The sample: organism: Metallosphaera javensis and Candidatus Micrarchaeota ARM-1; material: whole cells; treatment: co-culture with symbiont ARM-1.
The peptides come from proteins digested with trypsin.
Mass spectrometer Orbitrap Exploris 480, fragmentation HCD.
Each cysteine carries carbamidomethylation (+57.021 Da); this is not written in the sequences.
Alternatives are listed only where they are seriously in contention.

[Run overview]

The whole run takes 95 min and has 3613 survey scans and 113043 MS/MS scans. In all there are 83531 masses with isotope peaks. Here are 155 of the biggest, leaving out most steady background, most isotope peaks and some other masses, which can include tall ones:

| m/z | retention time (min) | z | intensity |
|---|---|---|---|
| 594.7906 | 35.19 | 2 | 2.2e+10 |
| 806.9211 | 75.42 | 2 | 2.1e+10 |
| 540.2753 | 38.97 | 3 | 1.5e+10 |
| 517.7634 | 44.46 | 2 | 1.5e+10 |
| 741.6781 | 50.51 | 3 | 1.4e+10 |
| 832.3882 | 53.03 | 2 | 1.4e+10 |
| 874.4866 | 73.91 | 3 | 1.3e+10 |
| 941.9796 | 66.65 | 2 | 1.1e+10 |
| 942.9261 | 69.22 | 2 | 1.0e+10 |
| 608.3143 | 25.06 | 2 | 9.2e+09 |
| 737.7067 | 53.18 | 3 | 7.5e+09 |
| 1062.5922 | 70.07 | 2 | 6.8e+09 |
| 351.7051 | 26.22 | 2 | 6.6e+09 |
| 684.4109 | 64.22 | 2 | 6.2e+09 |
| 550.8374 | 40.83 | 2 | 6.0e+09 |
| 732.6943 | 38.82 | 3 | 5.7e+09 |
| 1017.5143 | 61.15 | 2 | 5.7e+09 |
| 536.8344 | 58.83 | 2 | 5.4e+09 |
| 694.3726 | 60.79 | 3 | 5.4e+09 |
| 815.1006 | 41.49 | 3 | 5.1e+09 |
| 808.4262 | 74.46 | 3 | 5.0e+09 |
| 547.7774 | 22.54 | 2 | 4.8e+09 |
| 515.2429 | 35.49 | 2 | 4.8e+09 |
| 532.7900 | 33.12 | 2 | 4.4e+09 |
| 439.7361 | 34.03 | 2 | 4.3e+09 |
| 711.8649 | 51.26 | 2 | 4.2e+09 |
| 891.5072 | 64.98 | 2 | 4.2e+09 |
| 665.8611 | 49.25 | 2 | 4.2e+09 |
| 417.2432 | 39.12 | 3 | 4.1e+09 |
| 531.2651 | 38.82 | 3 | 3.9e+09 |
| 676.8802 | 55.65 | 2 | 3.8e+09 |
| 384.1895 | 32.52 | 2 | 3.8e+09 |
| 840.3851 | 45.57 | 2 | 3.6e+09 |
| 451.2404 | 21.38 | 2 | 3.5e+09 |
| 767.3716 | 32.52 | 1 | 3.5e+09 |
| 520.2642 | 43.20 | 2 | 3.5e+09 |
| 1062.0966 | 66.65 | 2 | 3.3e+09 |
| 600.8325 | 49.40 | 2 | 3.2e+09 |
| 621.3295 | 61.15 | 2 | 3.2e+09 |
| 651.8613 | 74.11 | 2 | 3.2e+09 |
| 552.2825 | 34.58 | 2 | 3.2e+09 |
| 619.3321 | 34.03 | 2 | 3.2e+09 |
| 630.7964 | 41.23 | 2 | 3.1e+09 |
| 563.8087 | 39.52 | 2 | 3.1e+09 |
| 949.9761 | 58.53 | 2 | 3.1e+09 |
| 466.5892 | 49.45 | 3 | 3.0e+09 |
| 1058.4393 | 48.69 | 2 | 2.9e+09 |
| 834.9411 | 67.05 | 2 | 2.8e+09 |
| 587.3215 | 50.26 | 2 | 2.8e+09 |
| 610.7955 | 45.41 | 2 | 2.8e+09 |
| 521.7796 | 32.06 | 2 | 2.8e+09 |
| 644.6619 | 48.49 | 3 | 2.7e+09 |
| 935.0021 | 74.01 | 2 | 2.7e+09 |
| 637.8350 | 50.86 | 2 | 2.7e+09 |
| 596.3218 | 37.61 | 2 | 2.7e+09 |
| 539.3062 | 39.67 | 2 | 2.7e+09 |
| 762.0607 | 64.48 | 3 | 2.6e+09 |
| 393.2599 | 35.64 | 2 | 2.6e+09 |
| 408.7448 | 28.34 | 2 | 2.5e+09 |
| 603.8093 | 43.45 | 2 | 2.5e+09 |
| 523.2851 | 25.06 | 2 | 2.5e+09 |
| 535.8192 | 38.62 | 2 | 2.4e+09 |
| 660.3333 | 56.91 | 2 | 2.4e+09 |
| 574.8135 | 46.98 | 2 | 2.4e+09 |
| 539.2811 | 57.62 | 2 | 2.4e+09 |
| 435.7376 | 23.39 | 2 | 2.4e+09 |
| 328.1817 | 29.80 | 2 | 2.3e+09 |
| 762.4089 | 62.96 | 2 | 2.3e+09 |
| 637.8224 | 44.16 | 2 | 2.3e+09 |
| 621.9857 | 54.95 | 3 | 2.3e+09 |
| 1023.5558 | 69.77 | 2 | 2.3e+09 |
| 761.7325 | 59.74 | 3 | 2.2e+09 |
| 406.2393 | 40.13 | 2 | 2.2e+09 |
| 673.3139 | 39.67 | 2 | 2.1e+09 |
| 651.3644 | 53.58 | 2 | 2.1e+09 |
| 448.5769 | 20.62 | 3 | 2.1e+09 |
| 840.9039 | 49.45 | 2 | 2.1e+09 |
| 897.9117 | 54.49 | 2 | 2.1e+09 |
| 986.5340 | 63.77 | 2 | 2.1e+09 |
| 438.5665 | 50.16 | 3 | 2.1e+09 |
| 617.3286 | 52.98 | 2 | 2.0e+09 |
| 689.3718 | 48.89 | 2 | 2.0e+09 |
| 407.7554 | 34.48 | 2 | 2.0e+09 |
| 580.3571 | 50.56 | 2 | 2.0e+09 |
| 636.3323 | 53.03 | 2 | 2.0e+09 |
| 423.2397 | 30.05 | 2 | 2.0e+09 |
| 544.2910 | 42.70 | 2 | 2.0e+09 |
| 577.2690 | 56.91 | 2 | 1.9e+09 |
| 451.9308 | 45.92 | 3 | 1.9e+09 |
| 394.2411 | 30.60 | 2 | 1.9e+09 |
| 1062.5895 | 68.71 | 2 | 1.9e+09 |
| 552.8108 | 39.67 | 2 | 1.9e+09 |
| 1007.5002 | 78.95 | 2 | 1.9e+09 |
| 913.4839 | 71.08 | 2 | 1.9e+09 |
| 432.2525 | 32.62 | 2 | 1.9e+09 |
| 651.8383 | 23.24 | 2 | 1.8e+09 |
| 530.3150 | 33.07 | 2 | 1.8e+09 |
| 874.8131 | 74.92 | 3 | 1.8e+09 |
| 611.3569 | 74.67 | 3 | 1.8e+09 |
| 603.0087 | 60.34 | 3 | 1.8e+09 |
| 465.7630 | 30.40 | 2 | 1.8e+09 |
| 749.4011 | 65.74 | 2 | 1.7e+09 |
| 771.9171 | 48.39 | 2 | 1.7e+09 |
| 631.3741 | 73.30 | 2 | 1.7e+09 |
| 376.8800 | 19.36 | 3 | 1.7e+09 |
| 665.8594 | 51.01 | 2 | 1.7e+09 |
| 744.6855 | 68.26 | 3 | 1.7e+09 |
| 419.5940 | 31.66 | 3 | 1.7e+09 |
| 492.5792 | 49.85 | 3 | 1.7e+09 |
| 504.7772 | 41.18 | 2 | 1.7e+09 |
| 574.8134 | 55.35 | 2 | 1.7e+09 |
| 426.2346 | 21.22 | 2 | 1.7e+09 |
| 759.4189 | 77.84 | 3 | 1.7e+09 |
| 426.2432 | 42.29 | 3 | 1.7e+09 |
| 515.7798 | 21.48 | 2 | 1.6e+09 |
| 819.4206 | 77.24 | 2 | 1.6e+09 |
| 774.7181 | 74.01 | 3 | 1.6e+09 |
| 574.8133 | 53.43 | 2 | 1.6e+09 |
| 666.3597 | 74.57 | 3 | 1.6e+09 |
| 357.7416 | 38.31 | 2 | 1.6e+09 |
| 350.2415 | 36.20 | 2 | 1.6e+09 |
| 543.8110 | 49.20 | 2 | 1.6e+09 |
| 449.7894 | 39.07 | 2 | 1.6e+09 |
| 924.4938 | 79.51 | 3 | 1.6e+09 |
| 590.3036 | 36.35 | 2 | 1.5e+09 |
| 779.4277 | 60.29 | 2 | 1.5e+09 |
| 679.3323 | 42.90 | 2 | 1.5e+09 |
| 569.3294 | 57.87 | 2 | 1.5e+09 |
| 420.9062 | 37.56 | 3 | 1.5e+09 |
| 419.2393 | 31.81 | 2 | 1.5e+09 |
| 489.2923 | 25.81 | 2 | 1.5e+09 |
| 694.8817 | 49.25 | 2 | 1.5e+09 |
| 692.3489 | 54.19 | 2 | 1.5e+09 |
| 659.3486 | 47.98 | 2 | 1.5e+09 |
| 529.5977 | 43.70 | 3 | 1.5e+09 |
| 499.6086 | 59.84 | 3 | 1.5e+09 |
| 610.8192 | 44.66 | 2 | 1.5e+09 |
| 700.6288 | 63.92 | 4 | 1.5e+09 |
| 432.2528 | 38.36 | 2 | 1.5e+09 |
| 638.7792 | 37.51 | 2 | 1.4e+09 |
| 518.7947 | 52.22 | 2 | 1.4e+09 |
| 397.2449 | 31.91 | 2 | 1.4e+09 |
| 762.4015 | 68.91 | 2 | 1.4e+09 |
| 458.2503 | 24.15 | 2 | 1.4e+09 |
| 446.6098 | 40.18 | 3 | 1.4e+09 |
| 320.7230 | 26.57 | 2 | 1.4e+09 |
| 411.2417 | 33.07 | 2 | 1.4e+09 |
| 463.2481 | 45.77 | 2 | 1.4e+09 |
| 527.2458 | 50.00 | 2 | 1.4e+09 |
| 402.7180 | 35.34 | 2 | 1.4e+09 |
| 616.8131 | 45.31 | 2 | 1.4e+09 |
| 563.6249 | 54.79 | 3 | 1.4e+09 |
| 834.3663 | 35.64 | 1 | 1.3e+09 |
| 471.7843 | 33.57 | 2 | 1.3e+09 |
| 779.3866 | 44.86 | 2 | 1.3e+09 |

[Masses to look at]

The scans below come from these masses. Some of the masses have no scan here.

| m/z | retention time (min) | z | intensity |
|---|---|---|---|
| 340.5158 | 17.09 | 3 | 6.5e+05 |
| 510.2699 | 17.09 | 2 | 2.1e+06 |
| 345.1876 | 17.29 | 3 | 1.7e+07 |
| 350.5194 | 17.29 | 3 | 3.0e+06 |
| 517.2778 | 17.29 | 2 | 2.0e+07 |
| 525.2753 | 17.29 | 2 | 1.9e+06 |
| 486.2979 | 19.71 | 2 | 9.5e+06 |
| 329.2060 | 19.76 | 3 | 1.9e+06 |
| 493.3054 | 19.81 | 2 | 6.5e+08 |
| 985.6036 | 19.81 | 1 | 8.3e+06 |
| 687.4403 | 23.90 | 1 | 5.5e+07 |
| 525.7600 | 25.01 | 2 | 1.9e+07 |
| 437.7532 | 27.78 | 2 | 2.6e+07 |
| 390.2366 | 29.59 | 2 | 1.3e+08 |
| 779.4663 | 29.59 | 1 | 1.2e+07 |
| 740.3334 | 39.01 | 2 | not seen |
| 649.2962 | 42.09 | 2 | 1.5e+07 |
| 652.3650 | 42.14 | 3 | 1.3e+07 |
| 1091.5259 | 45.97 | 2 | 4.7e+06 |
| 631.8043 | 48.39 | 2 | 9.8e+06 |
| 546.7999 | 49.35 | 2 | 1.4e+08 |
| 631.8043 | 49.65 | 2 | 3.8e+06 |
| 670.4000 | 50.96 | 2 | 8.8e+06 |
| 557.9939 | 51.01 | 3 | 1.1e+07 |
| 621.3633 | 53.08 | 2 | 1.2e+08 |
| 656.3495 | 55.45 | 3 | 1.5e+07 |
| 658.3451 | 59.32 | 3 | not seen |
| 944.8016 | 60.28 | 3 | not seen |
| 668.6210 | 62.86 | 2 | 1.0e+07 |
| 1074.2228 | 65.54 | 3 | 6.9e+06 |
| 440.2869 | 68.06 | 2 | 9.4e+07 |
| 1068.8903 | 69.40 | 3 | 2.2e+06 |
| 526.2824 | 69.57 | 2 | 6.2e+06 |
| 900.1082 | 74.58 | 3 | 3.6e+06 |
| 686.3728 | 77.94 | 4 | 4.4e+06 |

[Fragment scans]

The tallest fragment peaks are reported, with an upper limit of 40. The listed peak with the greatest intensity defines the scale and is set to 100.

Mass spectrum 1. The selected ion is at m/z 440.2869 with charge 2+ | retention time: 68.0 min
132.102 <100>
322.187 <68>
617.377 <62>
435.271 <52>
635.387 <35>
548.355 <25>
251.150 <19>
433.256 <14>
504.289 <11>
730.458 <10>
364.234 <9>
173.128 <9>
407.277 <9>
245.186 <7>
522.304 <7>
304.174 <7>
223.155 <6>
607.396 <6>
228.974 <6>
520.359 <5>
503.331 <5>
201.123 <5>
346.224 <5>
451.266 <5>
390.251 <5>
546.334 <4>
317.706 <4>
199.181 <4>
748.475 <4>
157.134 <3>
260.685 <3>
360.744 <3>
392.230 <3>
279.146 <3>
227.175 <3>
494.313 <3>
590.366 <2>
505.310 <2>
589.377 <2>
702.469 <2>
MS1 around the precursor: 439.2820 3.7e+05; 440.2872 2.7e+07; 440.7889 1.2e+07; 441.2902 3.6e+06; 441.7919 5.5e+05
Peak labels: 132.102 y1 | 245.186 y2 | 322.187 b3 | 435.271 b4 | 548.355 b5 | 635.387 b6 | 748.475 b7 | 227.175 y2-H2O | 304.174 b3-H2O | 617.377 b6-H2O | 730.458 b7-H2O | 157.134 a2 | 407.277 a4 | 520.359 a5 | 607.396 a6 | 173.128 LS-CO internal | 201.123 LS internal | 223.155 IH-CO internal | 251.150 IH internal | 364.234 IHL internal | 451.266 HLLS internal
Match: AIHLLSLL, fair

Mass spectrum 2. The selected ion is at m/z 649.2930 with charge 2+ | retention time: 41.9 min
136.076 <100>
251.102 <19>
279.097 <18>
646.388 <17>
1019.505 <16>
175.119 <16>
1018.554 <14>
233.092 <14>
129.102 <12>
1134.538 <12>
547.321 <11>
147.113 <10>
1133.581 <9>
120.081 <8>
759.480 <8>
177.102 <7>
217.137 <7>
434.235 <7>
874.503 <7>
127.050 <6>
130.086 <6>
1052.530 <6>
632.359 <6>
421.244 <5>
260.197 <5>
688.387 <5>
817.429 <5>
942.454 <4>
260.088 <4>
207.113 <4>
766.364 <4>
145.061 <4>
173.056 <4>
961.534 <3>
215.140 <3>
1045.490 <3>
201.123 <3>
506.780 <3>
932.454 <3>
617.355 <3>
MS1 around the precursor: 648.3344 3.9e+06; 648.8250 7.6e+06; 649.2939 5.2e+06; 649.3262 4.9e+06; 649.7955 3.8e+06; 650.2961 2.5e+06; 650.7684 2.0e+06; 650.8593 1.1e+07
Peak labels: 147.113 y1 | 260.197 y2 | 617.355 y5 | 688.387 y6 | 817.429 y7 | 932.454 y8 | 1019.505 y9 | 279.097 b2 | 129.102 y1-H2O | 130.086 y1-NH3 | 251.102 a2 | 136.076 immonium Y
Match: YDSDEADEILK, firm

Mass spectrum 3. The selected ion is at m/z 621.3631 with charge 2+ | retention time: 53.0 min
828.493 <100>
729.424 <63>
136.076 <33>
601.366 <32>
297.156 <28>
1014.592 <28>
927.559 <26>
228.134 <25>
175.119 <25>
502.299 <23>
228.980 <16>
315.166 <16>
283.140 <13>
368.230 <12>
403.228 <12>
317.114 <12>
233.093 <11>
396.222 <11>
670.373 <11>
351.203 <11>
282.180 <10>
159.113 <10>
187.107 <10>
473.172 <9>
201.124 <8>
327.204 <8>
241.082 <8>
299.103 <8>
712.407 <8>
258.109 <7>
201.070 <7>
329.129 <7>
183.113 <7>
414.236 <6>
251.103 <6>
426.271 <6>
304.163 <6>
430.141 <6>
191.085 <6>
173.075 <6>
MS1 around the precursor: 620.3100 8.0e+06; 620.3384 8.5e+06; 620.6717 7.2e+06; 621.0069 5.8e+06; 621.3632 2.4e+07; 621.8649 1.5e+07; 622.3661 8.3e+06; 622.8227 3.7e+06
Peak labels: 175.119 y1 | 304.163 y2 | 403.228 y3 | 502.299 y4 | 601.366 y5 | 729.424 y6 | 828.493 y7 | 927.559 y8 | 1014.592 y9 | 228.134 b3 | 315.166 b4 | 414.236 b5 | 297.156 b4-H2O | 396.222 b5-H2O | 159.113 SV-CO internal | 183.113 LS-H2O internal | 187.107 SV internal | 201.124 LS internal | 327.204 VVQ internal | 426.271 VVQV internal
Match: GGLSVVQVVVER, firm

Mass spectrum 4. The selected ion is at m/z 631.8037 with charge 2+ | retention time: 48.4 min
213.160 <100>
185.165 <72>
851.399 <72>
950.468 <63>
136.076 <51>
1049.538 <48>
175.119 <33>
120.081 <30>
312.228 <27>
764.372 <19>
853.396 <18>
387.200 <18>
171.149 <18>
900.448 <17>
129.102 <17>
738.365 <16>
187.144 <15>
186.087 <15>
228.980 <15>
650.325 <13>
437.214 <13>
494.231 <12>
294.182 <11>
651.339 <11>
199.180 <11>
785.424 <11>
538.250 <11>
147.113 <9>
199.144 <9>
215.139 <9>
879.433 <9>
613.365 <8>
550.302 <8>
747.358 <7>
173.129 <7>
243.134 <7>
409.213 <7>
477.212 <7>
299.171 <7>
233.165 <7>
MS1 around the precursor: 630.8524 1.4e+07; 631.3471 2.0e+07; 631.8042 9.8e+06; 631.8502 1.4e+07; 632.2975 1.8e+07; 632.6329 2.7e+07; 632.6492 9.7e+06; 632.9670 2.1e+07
Peak labels: 175.119 y1 | 387.200 y3 | 613.365 y5 | 785.424 y7 | 900.448 y8 | 120.081 immonium F
Match: GGTFDGDLIPDR, fair

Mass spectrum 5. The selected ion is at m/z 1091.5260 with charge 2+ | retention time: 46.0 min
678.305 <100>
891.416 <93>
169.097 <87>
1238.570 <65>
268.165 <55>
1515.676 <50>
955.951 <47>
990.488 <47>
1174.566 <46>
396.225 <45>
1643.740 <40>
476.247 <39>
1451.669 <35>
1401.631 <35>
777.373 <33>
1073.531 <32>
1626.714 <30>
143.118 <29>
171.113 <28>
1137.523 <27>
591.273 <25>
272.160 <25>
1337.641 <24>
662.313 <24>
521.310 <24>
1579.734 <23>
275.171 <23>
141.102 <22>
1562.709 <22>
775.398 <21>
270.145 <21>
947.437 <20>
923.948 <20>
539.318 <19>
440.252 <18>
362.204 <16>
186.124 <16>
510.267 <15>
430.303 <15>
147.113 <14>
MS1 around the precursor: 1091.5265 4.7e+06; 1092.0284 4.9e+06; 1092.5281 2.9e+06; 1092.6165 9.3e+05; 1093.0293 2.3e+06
Peak labels: 147.113 y1 | 275.171 y3 | 362.204 y4 | 476.247 y5 | 591.273 y6 | 678.305 y7 | 777.373 y8 | 891.416 y9 | 990.488 y10 | 1137.523 y11 | 1238.570 y12 | 1401.631 y13 | 1515.676 y14 | 1643.740 y15 | 955.951 y18++ | 171.113 b2 | 272.160 b3 | 440.252 b5 | 539.318 b6 | 1337.641 y13-CH4SO | 1451.669 y14-CH4SO | 1579.734 y15-CH4SO | 1626.714 y15-NH3 | 923.948 y18-CH4SO++ | 947.437 y18-NH3++ | 521.310 b6-H2O | 1174.566 b11-H2O | 143.118 a2 | 141.102 PA-CO internal | 169.097 PA internal | 268.165 PAV internal | 270.145 TPA internal | 396.225 PAVQ internal | 510.267 PAVQN internal
Match: GLTPAVQNYTM(+15.99)VNVSDNSGAK, firm

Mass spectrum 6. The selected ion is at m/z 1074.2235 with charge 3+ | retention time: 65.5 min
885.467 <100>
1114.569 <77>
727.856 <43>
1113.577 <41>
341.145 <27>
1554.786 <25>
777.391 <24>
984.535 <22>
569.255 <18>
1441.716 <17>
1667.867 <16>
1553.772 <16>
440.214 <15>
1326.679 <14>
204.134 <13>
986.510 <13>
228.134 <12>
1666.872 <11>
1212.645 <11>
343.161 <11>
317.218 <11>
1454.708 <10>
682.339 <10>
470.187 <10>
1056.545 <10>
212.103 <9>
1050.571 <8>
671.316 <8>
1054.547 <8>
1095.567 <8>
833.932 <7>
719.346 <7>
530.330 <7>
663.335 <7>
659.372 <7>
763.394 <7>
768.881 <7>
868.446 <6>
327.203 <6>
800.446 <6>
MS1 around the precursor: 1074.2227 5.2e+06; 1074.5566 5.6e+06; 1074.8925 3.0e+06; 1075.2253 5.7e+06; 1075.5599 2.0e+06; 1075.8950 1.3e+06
Peak labels: 204.134 y2 | 317.218 y3 | 530.330 y5 | 659.372 y6 | 885.467 y8 | 984.535 y9 | 1113.577 y10 | 1212.645 y11 | 1326.679 y12 | 1441.716 y13 | 1554.786 y14 | 228.134 b2 | 327.203 b3 | 800.446 b7 | 986.510 b9 | 1114.569 b10 | 663.335 b12++ | 1454.708 b13 | 727.856 b13++ | 1553.772 b14 | 777.391 b14++ | 1666.872 b15 | 833.932 b15++ | 1054.547 b19++ | 868.446 y8-NH3 | 1095.567 y10-H2O | 1050.571 b10-CH4SO | 719.346 b13-NH3++ | 768.881 b14-NH3++ | 212.103 PN internal | 341.145 PNE internal | 343.161 NEV internal | 440.214 PNEV internal | 470.187 PEEN internal | 569.255 PEENV internal | 682.339 PEENVL internal | 1667.867 b15 isotope
Match: INVM(+15.99)GLRGEQPNEVILDNVEVPEENVLGK, firm

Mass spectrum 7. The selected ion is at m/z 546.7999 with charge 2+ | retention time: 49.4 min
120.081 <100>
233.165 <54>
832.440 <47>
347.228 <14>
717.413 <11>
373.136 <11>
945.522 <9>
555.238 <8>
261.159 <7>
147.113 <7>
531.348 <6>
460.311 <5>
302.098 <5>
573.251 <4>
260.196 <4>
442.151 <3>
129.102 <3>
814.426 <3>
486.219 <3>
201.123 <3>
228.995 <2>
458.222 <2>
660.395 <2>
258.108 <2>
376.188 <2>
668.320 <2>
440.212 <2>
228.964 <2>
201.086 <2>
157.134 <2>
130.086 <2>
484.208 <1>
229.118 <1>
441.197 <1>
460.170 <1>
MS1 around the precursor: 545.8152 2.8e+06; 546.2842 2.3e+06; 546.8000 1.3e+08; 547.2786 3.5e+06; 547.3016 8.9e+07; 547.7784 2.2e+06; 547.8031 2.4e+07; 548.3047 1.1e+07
Peak labels: 147.113 y1 | 260.196 y2 | 347.228 y3 | 460.311 y4 | 531.348 y5 | 660.395 y6 | 717.413 y7 | 832.440 y8 | 945.522 y9 | 261.159 b2 | 376.188 b3 | 129.102 y1-H2O | 130.086 y1-NH3 | 814.426 y8-H2O | 233.165 a2 | 201.086 EA internal | 201.123 IS internal | 229.118 LD internal | 258.108 GEA internal | 302.098 DGE internal | 373.136 DGEA internal | 120.081 immonium F
Match: FLDGEAISIK, firm

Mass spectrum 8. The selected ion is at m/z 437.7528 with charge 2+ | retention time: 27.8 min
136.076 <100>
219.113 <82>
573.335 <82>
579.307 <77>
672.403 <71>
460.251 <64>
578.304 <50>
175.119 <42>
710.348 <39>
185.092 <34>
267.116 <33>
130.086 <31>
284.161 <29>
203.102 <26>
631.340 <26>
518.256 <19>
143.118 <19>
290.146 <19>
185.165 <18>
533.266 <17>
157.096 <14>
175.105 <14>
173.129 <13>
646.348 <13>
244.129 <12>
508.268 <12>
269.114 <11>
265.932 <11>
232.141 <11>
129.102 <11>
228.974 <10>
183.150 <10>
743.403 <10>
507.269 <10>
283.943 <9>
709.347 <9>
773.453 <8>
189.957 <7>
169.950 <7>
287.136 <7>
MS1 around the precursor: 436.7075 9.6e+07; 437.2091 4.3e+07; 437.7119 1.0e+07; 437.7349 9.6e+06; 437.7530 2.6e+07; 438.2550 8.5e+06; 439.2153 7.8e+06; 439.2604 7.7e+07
Peak labels: 175.119 y1 | 460.251 y4 | 573.335 y5 | 672.403 y6 | 773.453 y7 | 203.102 b2 | 287.136 y2-NH3 | 185.092 b2-H2O | 284.161 b3-H2O | 175.105 a2
Match: TTVLGVER, firm

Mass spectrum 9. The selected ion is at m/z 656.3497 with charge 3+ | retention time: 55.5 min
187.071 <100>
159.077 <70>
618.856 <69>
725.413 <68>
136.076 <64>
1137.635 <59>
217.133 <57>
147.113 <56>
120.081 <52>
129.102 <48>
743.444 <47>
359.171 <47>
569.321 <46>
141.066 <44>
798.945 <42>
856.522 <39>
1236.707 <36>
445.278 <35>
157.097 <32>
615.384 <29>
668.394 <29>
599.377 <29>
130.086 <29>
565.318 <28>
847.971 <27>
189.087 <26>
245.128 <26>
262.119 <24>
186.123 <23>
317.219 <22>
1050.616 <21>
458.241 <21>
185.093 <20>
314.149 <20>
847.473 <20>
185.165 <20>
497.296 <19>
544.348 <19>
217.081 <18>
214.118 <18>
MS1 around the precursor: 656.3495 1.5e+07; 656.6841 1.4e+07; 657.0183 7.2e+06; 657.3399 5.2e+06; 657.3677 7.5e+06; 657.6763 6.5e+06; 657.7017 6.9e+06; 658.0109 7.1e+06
Peak labels: 147.113 y1 | 317.219 y3 | 445.278 y5 | 544.348 y6 | 615.384 y7 | 743.444 y8 | 856.522 y9 | 497.296 y10++ | 1050.616 y11 | 1137.635 y12 | 569.321 y12++ | 1236.707 y13 | 618.856 y13++ | 668.394 y14++ | 725.413 y15++ | 798.945 y16++ | 847.473 y17++ | 565.318 y17+++ | 187.071 b2 | 129.102 y1-H2O | 130.086 y1-NH3 | 159.077 a2 | 157.097 VG internal | 185.093 SP internal | 186.123 NV-CO internal | 189.087 ES-CO internal | 214.118 NV internal | 217.081 ES internal | 217.133 PF-CO internal | 245.128 PF internal | 262.119 FN internal | 359.171 PFN internal | 458.241 PFNV internal | 120.081 immonium F | 847.971 y17++ isotope
Match: GESPFNVVSGHLQAVGAGIK, firm

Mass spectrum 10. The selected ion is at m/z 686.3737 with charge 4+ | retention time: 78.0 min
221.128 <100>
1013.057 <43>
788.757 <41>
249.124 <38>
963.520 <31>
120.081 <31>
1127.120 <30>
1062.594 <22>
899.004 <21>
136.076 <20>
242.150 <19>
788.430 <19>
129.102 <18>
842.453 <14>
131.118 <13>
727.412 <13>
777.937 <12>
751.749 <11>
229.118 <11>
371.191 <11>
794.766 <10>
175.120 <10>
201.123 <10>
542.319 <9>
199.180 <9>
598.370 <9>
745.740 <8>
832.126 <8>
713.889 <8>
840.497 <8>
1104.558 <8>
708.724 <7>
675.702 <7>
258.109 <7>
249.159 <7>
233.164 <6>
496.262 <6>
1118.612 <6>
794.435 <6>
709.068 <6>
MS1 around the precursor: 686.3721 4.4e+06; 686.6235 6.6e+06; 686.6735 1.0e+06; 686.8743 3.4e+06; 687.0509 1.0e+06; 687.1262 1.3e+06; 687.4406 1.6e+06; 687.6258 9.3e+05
Peak labels: 175.120 y1 | 542.319 y8++ | 713.889 y11++ | 777.937 y12++ | 842.453 y13++ | 899.004 y14++ | 963.520 y15++ | 1013.057 y16++ | 675.702 y16+++ | 1062.594 y17++ | 708.724 y17+++ | 1127.120 y18++ | 751.749 y18+++ | 794.435 y19+++ | 832.126 y20+++ | 249.124 b2 | 1118.612 y18-NH3++ | 221.128 a2 | 201.123 LS internal | 229.118 EV internal | 242.150 LQ internal | 258.109 QE internal | 371.191 LQE internal | 120.081 immonium F | 136.076 immonium Y | 794.766 y19+++ isotope
Match: TFLQEVVELEKEVDRLYYLSLR, firm

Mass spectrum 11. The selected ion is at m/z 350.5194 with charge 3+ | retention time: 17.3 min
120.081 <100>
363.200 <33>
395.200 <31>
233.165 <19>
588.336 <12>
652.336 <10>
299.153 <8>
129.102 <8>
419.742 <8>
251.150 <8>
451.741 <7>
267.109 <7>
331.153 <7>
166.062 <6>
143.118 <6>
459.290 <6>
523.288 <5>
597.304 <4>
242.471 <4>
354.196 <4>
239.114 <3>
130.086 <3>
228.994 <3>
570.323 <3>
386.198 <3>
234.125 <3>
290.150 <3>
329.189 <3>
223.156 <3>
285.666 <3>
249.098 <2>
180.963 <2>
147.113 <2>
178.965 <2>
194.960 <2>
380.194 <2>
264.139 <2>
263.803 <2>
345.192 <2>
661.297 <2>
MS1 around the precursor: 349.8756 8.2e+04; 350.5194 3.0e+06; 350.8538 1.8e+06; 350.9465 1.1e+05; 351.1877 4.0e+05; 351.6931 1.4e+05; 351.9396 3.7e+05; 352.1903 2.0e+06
Peak labels: 147.113 y1 | 523.288 y4 | 652.336 y5 | 395.200 y6++ | 263.803 y6+++ | 451.741 y7++ | 264.139 b4++ | 129.102 y1-H2O | 130.086 y1-NH3 | 459.290 y4-CH4SO | 588.336 y5-CH4SO | 363.200 y6-CH4SO++ | 386.198 y6-H2O++ | 419.742 y7-CH4SO++ | 233.165 a2 | 329.189 precursor-CH4SO+++ | 223.156 IH-CO internal | 239.114 HE-CO internal | 249.098 HE-H2O internal | 251.150 IH internal | 267.109 HE internal | 380.194 IHE internal | 120.081 immonium F
Match: FIHESM(+15.99)K(+14.02)K, good

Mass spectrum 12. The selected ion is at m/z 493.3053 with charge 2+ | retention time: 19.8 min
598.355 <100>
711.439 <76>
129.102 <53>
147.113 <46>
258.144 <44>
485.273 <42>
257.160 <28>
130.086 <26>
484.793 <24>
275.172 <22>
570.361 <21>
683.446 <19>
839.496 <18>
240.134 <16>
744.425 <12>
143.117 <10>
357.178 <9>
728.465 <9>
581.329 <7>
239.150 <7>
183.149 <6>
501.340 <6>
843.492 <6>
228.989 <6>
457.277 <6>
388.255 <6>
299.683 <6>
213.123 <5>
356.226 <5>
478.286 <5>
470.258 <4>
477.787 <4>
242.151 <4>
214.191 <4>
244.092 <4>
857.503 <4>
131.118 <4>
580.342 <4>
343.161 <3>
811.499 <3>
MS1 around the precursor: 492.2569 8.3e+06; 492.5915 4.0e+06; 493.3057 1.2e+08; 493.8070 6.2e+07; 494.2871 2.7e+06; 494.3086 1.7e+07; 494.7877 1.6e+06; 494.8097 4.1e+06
Peak labels: 147.113 y1 | 275.172 y2 | 388.255 y3 | 501.340 y4 | 744.425 y6 | 843.492 y7 | 356.226 b3 | 485.273 b4 | 598.355 b5 | 299.683 b5++ | 711.439 b6 | 839.496 b7 | 129.102 y1-H2O | 130.086 y1-NH3 | 257.160 y2-H2O | 258.144 y2-NH3 | 580.342 b5-H2O | 581.329 b5-NH3 | 214.191 a2 | 457.277 a4 | 570.361 a5 | 683.446 a6 | 811.499 a7 | 484.793 precursor-NH3++ | 242.151 IQ internal | 244.092 NE internal | 343.161 VNE internal | 357.178 NEL internal | 470.258 NELI internal
Match: K(+14.02)VNELIQK, good

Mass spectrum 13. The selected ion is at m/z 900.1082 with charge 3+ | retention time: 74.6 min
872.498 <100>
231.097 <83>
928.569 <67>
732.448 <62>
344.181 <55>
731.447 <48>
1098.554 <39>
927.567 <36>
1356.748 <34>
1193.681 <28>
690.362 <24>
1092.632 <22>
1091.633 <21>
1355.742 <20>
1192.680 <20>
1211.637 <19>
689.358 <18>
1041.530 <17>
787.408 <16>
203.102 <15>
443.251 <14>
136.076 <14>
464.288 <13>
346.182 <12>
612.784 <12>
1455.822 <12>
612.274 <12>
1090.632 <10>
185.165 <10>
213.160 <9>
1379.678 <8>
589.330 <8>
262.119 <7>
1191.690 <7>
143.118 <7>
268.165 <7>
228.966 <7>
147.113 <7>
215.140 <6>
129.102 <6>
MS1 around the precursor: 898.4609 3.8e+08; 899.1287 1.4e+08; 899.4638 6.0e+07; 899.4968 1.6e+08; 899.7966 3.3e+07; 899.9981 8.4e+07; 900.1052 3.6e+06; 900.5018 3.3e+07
Peak labels: 1379.678 y12 | 136.076 immonium Y
Match: MENVGIVGIGWYGFSTNVHDLSFR, tentative

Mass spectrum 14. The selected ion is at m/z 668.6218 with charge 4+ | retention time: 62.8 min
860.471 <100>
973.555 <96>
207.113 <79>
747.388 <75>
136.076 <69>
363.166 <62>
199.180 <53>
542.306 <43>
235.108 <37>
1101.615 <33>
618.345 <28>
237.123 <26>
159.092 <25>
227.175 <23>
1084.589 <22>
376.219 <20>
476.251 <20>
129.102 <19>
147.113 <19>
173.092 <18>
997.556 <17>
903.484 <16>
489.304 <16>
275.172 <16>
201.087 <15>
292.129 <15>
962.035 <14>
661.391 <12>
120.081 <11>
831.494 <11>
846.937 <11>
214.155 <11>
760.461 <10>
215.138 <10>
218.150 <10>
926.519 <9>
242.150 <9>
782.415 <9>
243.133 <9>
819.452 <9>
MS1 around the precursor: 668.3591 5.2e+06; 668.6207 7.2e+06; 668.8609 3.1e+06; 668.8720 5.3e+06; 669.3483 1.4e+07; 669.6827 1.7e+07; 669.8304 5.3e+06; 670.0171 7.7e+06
Peak labels: 147.113 y1 | 218.150 y2 | 489.304 y5 | 661.391 y7 | 760.461 y8 | 831.494 y9 | 926.519 y18++ | 962.035 y19++ | 997.556 y20++ | 227.175 b2 | 129.102 y1-H2O | 199.180 a2 | 136.076 immonium Y | 159.092 immonium W
Match: LLTYWAATLAEKNHNLAVTAASLAK selected as M+1, good

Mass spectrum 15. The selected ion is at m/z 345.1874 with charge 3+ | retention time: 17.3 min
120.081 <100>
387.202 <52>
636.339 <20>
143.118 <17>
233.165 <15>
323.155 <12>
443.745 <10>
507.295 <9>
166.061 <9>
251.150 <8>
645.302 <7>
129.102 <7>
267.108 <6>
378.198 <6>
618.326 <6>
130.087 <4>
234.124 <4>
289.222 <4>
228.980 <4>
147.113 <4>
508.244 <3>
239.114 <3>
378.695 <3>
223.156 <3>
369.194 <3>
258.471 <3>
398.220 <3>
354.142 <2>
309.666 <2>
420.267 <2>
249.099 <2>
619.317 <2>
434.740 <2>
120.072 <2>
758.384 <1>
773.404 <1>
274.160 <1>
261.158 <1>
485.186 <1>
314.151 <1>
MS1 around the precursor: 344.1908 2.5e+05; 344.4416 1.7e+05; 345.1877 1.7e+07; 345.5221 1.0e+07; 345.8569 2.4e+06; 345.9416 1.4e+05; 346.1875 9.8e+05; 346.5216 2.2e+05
Relative to scan 11, this peptide measures about 16.00 Da lighter. The peaks in common include that scan's y1. Shifted by that mass, divided by the ion's charge: that scan's y4 to 507.295, y5 to 636.339, y6++ to 387.202, y6+++ to 258.471, y7++ to 443.745.
Peak labels: 147.113 y1 | 289.222 y2 | 420.267 y3 | 507.295 y4 | 636.339 y5 | 773.404 y6 | 387.202 y6++ | 258.471 y6+++ | 443.745 y7++ | 261.158 b2 | 398.220 b3 | 129.102 y1-H2O | 130.087 y1-NH3 | 618.326 y5-H2O | 619.317 y5-NH3 | 309.666 y5-H2O++ | 378.198 y6-H2O++ | 378.695 y6-NH3++ | 434.740 y7-H2O++ | 233.165 a2 | 223.156 IH-CO internal | 239.114 HE-CO internal | 249.099 HE-H2O internal | 251.150 IH internal | 267.108 HE internal | 274.160 MK(+14.02) internal | 354.142 HES internal | 485.186 HESM internal | 120.081 immonium F
Match: FIHESMK(+14.02)K, good

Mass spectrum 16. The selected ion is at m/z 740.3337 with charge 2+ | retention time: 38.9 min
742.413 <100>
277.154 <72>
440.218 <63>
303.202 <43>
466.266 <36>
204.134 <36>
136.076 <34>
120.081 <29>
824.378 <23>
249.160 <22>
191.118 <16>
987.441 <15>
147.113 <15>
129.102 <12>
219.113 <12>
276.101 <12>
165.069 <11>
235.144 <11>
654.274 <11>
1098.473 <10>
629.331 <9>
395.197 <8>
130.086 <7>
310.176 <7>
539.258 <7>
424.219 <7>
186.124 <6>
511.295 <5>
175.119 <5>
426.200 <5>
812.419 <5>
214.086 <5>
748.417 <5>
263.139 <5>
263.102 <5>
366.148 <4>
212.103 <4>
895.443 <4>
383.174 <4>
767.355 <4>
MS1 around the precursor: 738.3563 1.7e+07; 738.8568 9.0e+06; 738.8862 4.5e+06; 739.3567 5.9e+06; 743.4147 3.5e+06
Peak labels: no ion series assigned
Match: unassigned

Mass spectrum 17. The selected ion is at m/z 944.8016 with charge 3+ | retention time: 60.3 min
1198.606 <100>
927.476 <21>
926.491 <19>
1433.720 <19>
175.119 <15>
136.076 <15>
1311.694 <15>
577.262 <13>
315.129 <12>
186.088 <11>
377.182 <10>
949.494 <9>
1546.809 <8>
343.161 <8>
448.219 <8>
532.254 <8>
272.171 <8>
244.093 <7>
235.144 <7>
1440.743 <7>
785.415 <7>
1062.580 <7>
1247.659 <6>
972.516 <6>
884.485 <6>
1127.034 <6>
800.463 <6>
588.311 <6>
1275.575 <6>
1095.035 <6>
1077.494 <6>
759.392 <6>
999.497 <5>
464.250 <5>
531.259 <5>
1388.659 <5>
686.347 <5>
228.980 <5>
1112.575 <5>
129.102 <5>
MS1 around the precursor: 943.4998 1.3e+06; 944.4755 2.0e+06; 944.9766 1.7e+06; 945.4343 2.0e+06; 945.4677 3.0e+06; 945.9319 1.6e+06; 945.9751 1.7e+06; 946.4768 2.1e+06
Peak labels: 175.119 y1 | 272.171 y2 | 686.347 y6 | 785.415 y7 | 884.485 y8 | 1077.494 y19++ | 1127.034 y20++ | 1095.035 y20-CH4SO++ | 464.250 b5-NH3
Match: VNGPLVVAEGM(+15.99)KDAQM(+15.99)FEVVEVGEPR, good
Likely co-fragmented peptide: GDAVIGENAIDSSTTILGR [z=2] - 244.093 b3 | 343.161 b4 | 949.494 y9 | 1062.580 y10 | 1247.659 y12 | 1433.720 y14 | 1546.809 y15

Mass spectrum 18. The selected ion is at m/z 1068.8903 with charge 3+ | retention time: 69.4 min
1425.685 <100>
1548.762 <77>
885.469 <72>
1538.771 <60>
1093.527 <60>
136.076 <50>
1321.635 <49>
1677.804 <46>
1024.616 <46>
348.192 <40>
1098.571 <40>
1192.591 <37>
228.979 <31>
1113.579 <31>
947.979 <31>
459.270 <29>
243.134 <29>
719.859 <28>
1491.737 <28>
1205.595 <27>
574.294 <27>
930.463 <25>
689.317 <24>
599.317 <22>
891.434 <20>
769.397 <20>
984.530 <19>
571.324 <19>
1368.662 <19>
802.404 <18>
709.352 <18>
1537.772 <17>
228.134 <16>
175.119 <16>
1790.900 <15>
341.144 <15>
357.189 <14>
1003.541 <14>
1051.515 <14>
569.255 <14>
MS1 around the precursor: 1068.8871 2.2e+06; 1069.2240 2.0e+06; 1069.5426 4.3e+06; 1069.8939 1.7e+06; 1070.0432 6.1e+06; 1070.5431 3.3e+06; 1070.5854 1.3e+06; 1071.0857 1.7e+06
Against scan 6, this peptide measures about 16.00 Da lighter. Recurring here: scan 6's b2, y8, y9 and y10. Moved by the same mass, divided by the ion's charge: that scan's b10 to 1098.571, b13++ to 719.859, b14 to 1537.772, b14++ to 769.397.
Peak labels: 885.469 y8 | 984.530 y9 | 1113.579 y10 | 228.134 b2 | 1098.571 b10 | 719.859 b13++ | 1537.772 b14 | 769.397 b14++
Match: INVMGLRGEQPNEVILDNVEVPEENVLGK, good

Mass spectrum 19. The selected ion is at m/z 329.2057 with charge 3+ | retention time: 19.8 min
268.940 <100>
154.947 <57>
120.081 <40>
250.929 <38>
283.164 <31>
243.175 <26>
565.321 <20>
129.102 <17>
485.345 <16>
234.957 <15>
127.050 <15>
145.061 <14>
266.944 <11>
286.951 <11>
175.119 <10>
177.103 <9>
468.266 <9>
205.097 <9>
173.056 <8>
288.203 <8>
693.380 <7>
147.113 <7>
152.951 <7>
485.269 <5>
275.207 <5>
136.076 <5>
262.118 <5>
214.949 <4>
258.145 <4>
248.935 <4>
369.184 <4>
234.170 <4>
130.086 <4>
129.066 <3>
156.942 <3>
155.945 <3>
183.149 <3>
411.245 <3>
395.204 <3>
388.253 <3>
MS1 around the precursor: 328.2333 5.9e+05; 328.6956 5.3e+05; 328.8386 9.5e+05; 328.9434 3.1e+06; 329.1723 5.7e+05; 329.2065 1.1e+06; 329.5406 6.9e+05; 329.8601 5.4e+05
Peak labels: 147.113 y1 | 388.253 y3 | 485.269 b4 | 129.102 y1-H2O | 130.086 y1-NH3 | 258.145 y2-NH3 | 411.245 b7-H2O++
Match: KVNE(+14.02)LIQK, speculative; or K(+14.02)VNELIQK, speculative
The peaks do not settle the modification site.

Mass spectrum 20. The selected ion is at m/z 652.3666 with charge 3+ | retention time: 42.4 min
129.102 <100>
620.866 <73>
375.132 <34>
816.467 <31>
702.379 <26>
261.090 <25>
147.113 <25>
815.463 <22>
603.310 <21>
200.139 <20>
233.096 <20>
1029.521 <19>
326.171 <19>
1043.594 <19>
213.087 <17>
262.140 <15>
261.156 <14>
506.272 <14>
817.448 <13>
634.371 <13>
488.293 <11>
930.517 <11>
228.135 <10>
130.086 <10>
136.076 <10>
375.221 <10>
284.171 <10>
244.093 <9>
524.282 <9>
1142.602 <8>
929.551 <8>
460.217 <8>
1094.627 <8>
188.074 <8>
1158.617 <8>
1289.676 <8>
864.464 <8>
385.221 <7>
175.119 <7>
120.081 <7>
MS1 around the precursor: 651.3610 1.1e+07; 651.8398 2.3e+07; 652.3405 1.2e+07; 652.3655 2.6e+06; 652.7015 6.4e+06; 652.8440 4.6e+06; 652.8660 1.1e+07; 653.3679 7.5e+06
Peak labels: 147.113 y1 | 1029.521 y9 | 1142.602 y10 | 1289.676 y11 | 864.464 y15++ | 129.102 y1-H2O | 130.086 y1-NH3 | 120.081 immonium F
Match: VKPDIIFLGPDQK(+14.02)VDEK, speculative; or VKPDIIFLGPD(+14.02)QKVDEK, speculative; or VKPDIIFLGPDQKVD(+14.02)EK, speculative
The peaks do not settle the modification site.

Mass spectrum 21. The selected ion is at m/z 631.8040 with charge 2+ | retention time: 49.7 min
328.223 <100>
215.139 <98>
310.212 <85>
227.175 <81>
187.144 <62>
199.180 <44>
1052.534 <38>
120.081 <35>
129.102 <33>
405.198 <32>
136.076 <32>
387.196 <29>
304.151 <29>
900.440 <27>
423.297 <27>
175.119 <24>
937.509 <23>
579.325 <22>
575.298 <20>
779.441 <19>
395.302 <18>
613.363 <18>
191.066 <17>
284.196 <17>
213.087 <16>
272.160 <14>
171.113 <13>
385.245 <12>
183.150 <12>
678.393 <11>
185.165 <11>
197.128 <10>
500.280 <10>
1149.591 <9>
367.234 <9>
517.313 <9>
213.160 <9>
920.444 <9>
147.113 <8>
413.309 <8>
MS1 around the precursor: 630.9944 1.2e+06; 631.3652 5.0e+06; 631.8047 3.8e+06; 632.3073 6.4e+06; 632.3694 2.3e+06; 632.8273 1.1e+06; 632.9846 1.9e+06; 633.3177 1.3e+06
Peak labels: 175.119 y1 | 387.196 y3 | 500.280 y4 | 613.363 y5 | 900.440 y8 | 120.081 immonium F
Match: GGTFDGDLIPDR, good

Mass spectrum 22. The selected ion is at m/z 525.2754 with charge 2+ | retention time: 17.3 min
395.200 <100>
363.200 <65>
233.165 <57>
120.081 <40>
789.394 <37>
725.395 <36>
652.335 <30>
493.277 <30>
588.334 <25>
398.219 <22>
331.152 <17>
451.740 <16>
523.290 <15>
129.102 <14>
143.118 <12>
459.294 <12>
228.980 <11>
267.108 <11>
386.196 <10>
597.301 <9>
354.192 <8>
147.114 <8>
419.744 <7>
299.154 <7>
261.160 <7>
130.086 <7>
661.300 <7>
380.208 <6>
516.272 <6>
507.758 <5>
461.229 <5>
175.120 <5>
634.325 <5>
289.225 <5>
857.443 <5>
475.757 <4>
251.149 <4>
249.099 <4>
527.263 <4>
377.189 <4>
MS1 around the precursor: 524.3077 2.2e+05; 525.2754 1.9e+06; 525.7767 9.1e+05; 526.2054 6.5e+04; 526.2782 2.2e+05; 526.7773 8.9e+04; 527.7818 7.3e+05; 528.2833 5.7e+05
Same neutral mass as scan 11, in a different charge state and at about the same time. Recurring here: scan 11's y1, y4, y5, y6++ and y7++.
Peak labels: 147.114 y1 | 289.225 y2 | 523.290 y4 | 652.335 y5 | 789.394 y6 | 395.200 y6++ | 451.740 y7++ | 261.160 b2 | 398.219 b3 | 527.263 b4 | 129.102 y1-H2O | 130.086 y1-NH3 | 459.294 y4-CH4SO | 588.334 y5-CH4SO | 634.325 y5-H2O | 725.395 y6-CH4SO | 363.200 y6-CH4SO++ | 386.196 y6-H2O++ | 419.744 y7-CH4SO++ | 380.208 b3-H2O | 233.165 a2 | 493.277 precursor-CH4SO++ | 516.272 precursor-H2O++ | 249.099 HE-H2O internal | 251.149 IH internal | 267.108 HE internal | 120.081 immonium F
Match: FIHESM(+15.99)K(+14.02)K, good

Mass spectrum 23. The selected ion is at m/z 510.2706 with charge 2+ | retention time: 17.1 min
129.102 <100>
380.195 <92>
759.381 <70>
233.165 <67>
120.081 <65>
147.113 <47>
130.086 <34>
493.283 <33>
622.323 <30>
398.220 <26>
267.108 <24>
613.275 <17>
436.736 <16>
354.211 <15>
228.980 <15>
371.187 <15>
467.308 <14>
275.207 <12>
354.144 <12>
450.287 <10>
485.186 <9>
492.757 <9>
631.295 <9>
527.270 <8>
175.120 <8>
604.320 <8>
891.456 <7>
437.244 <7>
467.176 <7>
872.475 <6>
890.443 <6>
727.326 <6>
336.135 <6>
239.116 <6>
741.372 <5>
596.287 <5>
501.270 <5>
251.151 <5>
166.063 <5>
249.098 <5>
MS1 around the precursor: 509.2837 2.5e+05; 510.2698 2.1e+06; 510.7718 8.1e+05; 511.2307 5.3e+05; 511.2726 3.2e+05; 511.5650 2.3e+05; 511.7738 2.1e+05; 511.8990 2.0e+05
Relative to scan 15, the neutral mass is about 14.01 Da lighter. Recurring here: scan 15's b3 and y1. Moved by the same mass, divided by the ion's charge: scan 15's y2 to 275.207, y4 to 493.283, y5 to 622.323, y6 to 759.381, y6++ to 380.195.
Peak labels: 147.113 y1 | 275.207 y2 | 493.283 y4 | 622.323 y5 | 759.381 y6 | 380.195 y6++ | 872.475 y7 | 436.736 y7++ | 398.220 b3 | 527.270 b4 | 129.102 y1-H2O | 130.086 y1-NH3 | 604.320 y5-H2O | 741.372 y6-H2O | 371.187 y6-H2O++ | 596.287 b5-H2O | 727.326 b6-H2O | 233.165 a2 | 501.270 precursor-H2O++ | 239.116 HE-CO internal | 249.098 HE-H2O internal | 251.151 IH internal | 267.108 HE internal | 354.144 HES internal | 120.081 immonium F
Match: FIHESMKK, firm

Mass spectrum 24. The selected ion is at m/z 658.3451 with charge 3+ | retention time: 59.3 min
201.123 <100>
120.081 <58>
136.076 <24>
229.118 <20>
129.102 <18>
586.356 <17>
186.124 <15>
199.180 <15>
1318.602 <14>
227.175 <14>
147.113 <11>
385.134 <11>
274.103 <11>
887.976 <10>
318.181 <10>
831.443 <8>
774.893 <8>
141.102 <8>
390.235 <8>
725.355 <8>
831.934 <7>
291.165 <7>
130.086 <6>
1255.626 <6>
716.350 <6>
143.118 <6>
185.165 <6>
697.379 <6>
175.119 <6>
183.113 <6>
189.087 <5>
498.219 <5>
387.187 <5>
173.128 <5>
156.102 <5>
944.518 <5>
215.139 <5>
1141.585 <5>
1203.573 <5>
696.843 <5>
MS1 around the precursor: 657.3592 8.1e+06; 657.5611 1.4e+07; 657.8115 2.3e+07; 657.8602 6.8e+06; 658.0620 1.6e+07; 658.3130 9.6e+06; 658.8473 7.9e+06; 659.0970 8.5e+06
Peak labels: no ion series assigned
Match: unidentified

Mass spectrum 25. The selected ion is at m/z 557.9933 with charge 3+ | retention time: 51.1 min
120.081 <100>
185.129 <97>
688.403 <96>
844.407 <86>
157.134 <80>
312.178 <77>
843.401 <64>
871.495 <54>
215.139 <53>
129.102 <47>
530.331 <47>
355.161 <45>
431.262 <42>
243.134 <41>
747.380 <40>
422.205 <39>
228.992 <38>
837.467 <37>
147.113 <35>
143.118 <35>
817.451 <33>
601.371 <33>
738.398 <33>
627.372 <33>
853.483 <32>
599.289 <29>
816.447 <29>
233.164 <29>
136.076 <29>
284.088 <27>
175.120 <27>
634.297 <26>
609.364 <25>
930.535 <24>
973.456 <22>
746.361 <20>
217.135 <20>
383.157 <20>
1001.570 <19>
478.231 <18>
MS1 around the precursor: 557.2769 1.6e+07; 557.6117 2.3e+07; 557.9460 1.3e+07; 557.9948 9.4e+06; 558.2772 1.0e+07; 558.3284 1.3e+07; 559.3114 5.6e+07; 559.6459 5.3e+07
Peak labels: 147.113 y1 | 431.262 y4 | 530.331 y5 | 601.371 y6 | 688.403 y7 | 243.134 b2 | 627.372 b5 | 871.495 b7 | 129.102 y1-H2O | 930.535 y9-H2O | 609.364 b5-H2O | 853.483 b7-H2O | 215.139 a2 | 120.081 immonium F
Match: EILK(+14.02)EPFISAVGQVK, fair; or EILKE(+14.02)PFISAVGQVK, speculative
The peaks do not settle the modification site.

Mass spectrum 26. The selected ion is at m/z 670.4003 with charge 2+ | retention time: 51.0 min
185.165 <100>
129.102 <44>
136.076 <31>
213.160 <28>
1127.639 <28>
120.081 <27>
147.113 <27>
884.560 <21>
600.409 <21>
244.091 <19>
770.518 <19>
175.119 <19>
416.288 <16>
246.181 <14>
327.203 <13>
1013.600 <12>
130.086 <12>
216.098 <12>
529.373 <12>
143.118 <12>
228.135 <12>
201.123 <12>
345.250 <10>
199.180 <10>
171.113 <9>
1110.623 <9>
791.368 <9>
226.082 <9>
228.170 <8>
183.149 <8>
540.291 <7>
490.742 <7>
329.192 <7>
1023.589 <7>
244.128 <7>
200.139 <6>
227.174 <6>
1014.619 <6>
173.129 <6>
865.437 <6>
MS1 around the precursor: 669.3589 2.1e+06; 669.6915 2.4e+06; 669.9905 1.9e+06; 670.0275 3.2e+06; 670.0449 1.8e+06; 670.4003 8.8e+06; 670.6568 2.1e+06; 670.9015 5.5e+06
Peak labels: 147.113 y1 | 246.181 y2 | 345.250 y3 | 416.288 y4 | 529.373 y5 | 600.409 y6 | 770.518 y8 | 884.560 y9 | 1013.600 y10 | 1127.639 y11 | 213.160 b2 | 327.203 b3 | 129.102 y1-H2O | 130.086 y1-NH3 | 228.170 y2-H2O | 1110.623 y11-NH3 | 185.165 a2 | 143.118 GL-CO internal | 171.113 GL internal | 200.139 IN-CO internal | 216.098 NE-CO internal | 226.082 NE-H2O internal | 228.135 IN internal | 244.091 NE internal
Match: VINENGLALAVVK, firm

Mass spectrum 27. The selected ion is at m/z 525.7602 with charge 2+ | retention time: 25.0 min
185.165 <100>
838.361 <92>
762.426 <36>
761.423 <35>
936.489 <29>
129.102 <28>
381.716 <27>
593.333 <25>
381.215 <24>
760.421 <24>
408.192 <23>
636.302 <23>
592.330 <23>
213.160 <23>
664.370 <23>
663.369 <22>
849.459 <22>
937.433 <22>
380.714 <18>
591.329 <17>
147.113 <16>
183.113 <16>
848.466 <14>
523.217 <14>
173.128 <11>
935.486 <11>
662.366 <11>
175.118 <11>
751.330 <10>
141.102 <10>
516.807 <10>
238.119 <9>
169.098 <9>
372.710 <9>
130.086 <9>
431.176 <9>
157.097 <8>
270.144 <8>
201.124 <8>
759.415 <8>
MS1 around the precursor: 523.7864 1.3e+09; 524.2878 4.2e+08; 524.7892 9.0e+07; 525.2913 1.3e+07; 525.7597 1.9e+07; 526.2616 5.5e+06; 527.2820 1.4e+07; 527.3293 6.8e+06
Peak labels: 147.113 y1 | 408.192 y3 | 523.217 y4 | 636.302 y5 | 751.330 y6 | 838.361 y7 | 937.433 y8 | 213.160 b2 | 129.102 y1-H2O | 130.086 y1-NH3 | 185.165 a2 | 431.176 SDLD internal
Match: IVSDLDCTK, firm

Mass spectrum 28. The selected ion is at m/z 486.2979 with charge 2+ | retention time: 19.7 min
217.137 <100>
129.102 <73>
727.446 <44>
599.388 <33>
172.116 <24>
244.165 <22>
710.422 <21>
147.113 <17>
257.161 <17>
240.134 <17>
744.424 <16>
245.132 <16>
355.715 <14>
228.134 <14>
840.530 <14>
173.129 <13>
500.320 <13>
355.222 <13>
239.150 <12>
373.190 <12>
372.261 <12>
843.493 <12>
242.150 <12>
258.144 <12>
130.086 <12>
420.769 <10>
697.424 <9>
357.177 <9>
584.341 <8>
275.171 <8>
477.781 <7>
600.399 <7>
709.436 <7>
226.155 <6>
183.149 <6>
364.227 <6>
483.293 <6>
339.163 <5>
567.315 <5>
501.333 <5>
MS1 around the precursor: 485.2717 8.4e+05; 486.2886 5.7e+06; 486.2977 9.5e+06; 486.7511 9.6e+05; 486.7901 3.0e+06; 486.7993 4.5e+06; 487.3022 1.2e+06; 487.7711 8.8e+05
Against scan 12, the neutral mass is about 14.01 Da lighter. The peaks in common include scan 12's y1, y2, y6 and y7. Shifted by that mass: scan 12's b5 to 584.341, b6 to 697.424.
Peak labels: 147.113 y1 | 275.171 y2 | 744.424 y6 | 843.493 y7 | 584.341 b5 | 697.424 b6 | 129.102 y1-H2O | 130.086 y1-NH3 | 257.161 y2-H2O | 258.144 y2-NH3 | 567.315 b5-NH3 | 477.781 precursor-NH3++
Match: KVNELIQK, firm
Likely co-fragmented peptide: MLQVQKPK [z=2] - 244.165 y2 | 245.132 b2 | 372.261 y3 | 373.190 b3 | 500.320 y4 | 599.388 y5 | 727.446 y6 | 840.530 y7

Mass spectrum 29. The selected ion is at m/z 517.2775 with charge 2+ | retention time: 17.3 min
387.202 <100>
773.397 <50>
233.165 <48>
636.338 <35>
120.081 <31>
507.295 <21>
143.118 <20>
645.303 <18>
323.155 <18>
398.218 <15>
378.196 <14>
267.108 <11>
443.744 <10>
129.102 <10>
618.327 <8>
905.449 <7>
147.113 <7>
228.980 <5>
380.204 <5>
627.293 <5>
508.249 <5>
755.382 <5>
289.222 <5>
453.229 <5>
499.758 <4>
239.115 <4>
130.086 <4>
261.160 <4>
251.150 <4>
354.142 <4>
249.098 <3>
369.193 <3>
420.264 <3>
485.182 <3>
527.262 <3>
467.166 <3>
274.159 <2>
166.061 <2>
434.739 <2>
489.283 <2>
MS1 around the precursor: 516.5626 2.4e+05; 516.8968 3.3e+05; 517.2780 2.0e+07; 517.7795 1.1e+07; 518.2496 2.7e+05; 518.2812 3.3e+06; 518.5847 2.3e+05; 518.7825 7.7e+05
Same neutral mass as scan 15, at another charge and at about the same time. Recurring here: scan 15's y1, y2, y3, y4, y5, y6, y6++ and y7++.
Peak labels: 147.113 y1 | 289.222 y2 | 420.264 y3 | 507.295 y4 | 636.338 y5 | 773.397 y6 | 387.202 y6++ | 443.744 y7++ | 261.160 b2 | 398.218 b3 | 527.262 b4 | 129.102 y1-H2O | 130.086 y1-NH3 | 489.283 y4-H2O | 618.327 y5-H2O | 755.382 y6-H2O | 378.196 y6-H2O++ | 434.739 y7-H2O++ | 380.204 b3-H2O | 233.165 a2 | 239.115 HE-CO internal | 249.098 HE-H2O internal | 251.150 IH internal | 267.108 HE internal | 274.159 MK(+14.02) internal | 354.142 HES internal | 485.182 HESM internal | 120.081 immonium F
Match: FIHESMK(+14.02)K, good

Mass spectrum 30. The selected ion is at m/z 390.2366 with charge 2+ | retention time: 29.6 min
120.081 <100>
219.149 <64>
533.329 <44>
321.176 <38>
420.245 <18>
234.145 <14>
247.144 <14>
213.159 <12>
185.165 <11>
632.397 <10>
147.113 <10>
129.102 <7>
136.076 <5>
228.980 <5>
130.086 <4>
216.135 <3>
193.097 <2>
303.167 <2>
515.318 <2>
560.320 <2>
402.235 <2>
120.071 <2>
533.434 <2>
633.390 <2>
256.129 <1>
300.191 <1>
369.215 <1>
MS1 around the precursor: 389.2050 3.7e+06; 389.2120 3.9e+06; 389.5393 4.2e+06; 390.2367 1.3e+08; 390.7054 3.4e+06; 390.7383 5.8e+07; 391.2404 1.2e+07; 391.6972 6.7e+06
Peak labels: 147.113 y1 | 234.145 y2 | 321.176 y3 | 420.245 y4 | 533.329 y5 | 632.397 y6 | 247.144 b2 | 129.102 y1-H2O | 130.086 y1-NH3 | 216.135 y2-H2O | 303.167 y3-H2O | 402.235 y4-H2O | 515.318 y5-H2O | 219.149 a2 | 185.165 VI-CO internal | 213.159 VI internal | 300.191 IVS internal | 120.081 immonium F
Match: FVIVSSK, good

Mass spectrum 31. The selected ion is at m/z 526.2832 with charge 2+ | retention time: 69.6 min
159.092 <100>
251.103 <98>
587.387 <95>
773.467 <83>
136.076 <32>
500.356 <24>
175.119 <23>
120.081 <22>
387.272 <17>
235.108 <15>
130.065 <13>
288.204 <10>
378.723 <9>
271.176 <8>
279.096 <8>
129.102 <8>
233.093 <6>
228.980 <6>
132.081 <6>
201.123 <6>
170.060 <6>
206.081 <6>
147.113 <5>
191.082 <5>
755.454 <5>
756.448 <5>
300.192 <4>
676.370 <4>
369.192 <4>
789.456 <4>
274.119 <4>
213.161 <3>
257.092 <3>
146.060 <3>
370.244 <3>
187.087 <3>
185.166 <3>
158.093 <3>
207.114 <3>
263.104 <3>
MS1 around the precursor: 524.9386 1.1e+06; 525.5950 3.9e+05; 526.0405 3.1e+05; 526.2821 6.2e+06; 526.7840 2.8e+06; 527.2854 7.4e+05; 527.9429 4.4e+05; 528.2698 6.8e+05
Peak labels: 175.119 y1 | 288.204 y2 | 387.272 y3 | 500.356 y4 | 587.387 y5 | 773.467 y6 | 279.096 b2 | 158.093 y1-NH3 | 271.176 y2-NH3 | 370.244 y3-NH3 | 755.454 y6-H2O | 378.723 y6-NH3++ | 251.103 a2 | 185.166 LV-CO internal | 201.123 SL internal | 213.161 LV internal | 274.119 WS internal | 300.192 SLV internal | 136.076 immonium Y | 159.092 immonium W
Match: DYWSLVIR, firm

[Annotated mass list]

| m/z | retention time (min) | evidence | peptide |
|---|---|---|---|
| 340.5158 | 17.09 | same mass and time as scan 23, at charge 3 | FIHESMKK |
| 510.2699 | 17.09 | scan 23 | FIHESMKK |
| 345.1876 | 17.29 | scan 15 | FIHESMK(+14.02)K |
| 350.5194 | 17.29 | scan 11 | FIHESM(+15.99)K(+14.02)K |
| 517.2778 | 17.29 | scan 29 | FIHESMK(+14.02)K |
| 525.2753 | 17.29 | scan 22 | FIHESM(+15.99)K(+14.02)K |
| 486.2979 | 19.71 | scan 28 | KVNELIQK |
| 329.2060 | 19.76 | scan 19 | KVNE(+14.02)LIQK (only a guess) |
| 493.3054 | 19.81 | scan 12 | K(+14.02)VNELIQK |
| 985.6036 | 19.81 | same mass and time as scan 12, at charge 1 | K(+14.02)VNELIQK |
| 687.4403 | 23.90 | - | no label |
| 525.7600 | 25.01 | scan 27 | IVSDLDCTK |
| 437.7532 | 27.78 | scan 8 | TTVLGVER |
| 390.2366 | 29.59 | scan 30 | FVIVSSK |
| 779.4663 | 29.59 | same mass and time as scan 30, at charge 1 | FVIVSSK |
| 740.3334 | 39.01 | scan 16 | no label |
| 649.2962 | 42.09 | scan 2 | YDSDEADEILK |
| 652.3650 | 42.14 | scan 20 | VKPDIIFLGPDQK(+14.02)VDEK (only a guess) |
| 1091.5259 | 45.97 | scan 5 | GLTPAVQNYTM(+15.99)VNVSDNSGAK |
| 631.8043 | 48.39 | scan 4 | GGTFDGDLIPDR (uncertain) |
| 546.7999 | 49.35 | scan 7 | FLDGEAISIK |
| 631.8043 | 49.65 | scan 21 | GGTFDGDLIPDR |
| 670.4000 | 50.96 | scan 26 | VINENGLALAVVK |
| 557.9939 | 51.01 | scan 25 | EILK(+14.02)EPFISAVGQVK (site uncertain) |
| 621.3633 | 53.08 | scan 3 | GGLSVVQVVVER |
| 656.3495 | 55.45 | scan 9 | GESPFNVVSGHLQAVGAGIK |
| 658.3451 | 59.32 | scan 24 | no label |
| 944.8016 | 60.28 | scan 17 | VNGPLVVAEGM(+15.99)KDAQM(+15.99)FEVVEVGEPR |
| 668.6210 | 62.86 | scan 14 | LLTYWAATLAEKNHNLAVTAASLAK selected as M+1 |
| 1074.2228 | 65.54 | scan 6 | INVM(+15.99)GLRGEQPNEVILDNVEVPEENVLGK |
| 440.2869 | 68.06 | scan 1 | AIHLLSLL (uncertain) |
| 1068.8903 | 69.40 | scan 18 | INVMGLRGEQPNEVILDNVEVPEENVLGK |
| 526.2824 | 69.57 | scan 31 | DYWSLVIR |
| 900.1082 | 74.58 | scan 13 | MENVGIVGIGWYGFSTNVHDLSFR (uncertain) |
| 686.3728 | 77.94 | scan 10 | TFLQEVVELEKEVDRLYYLSLR |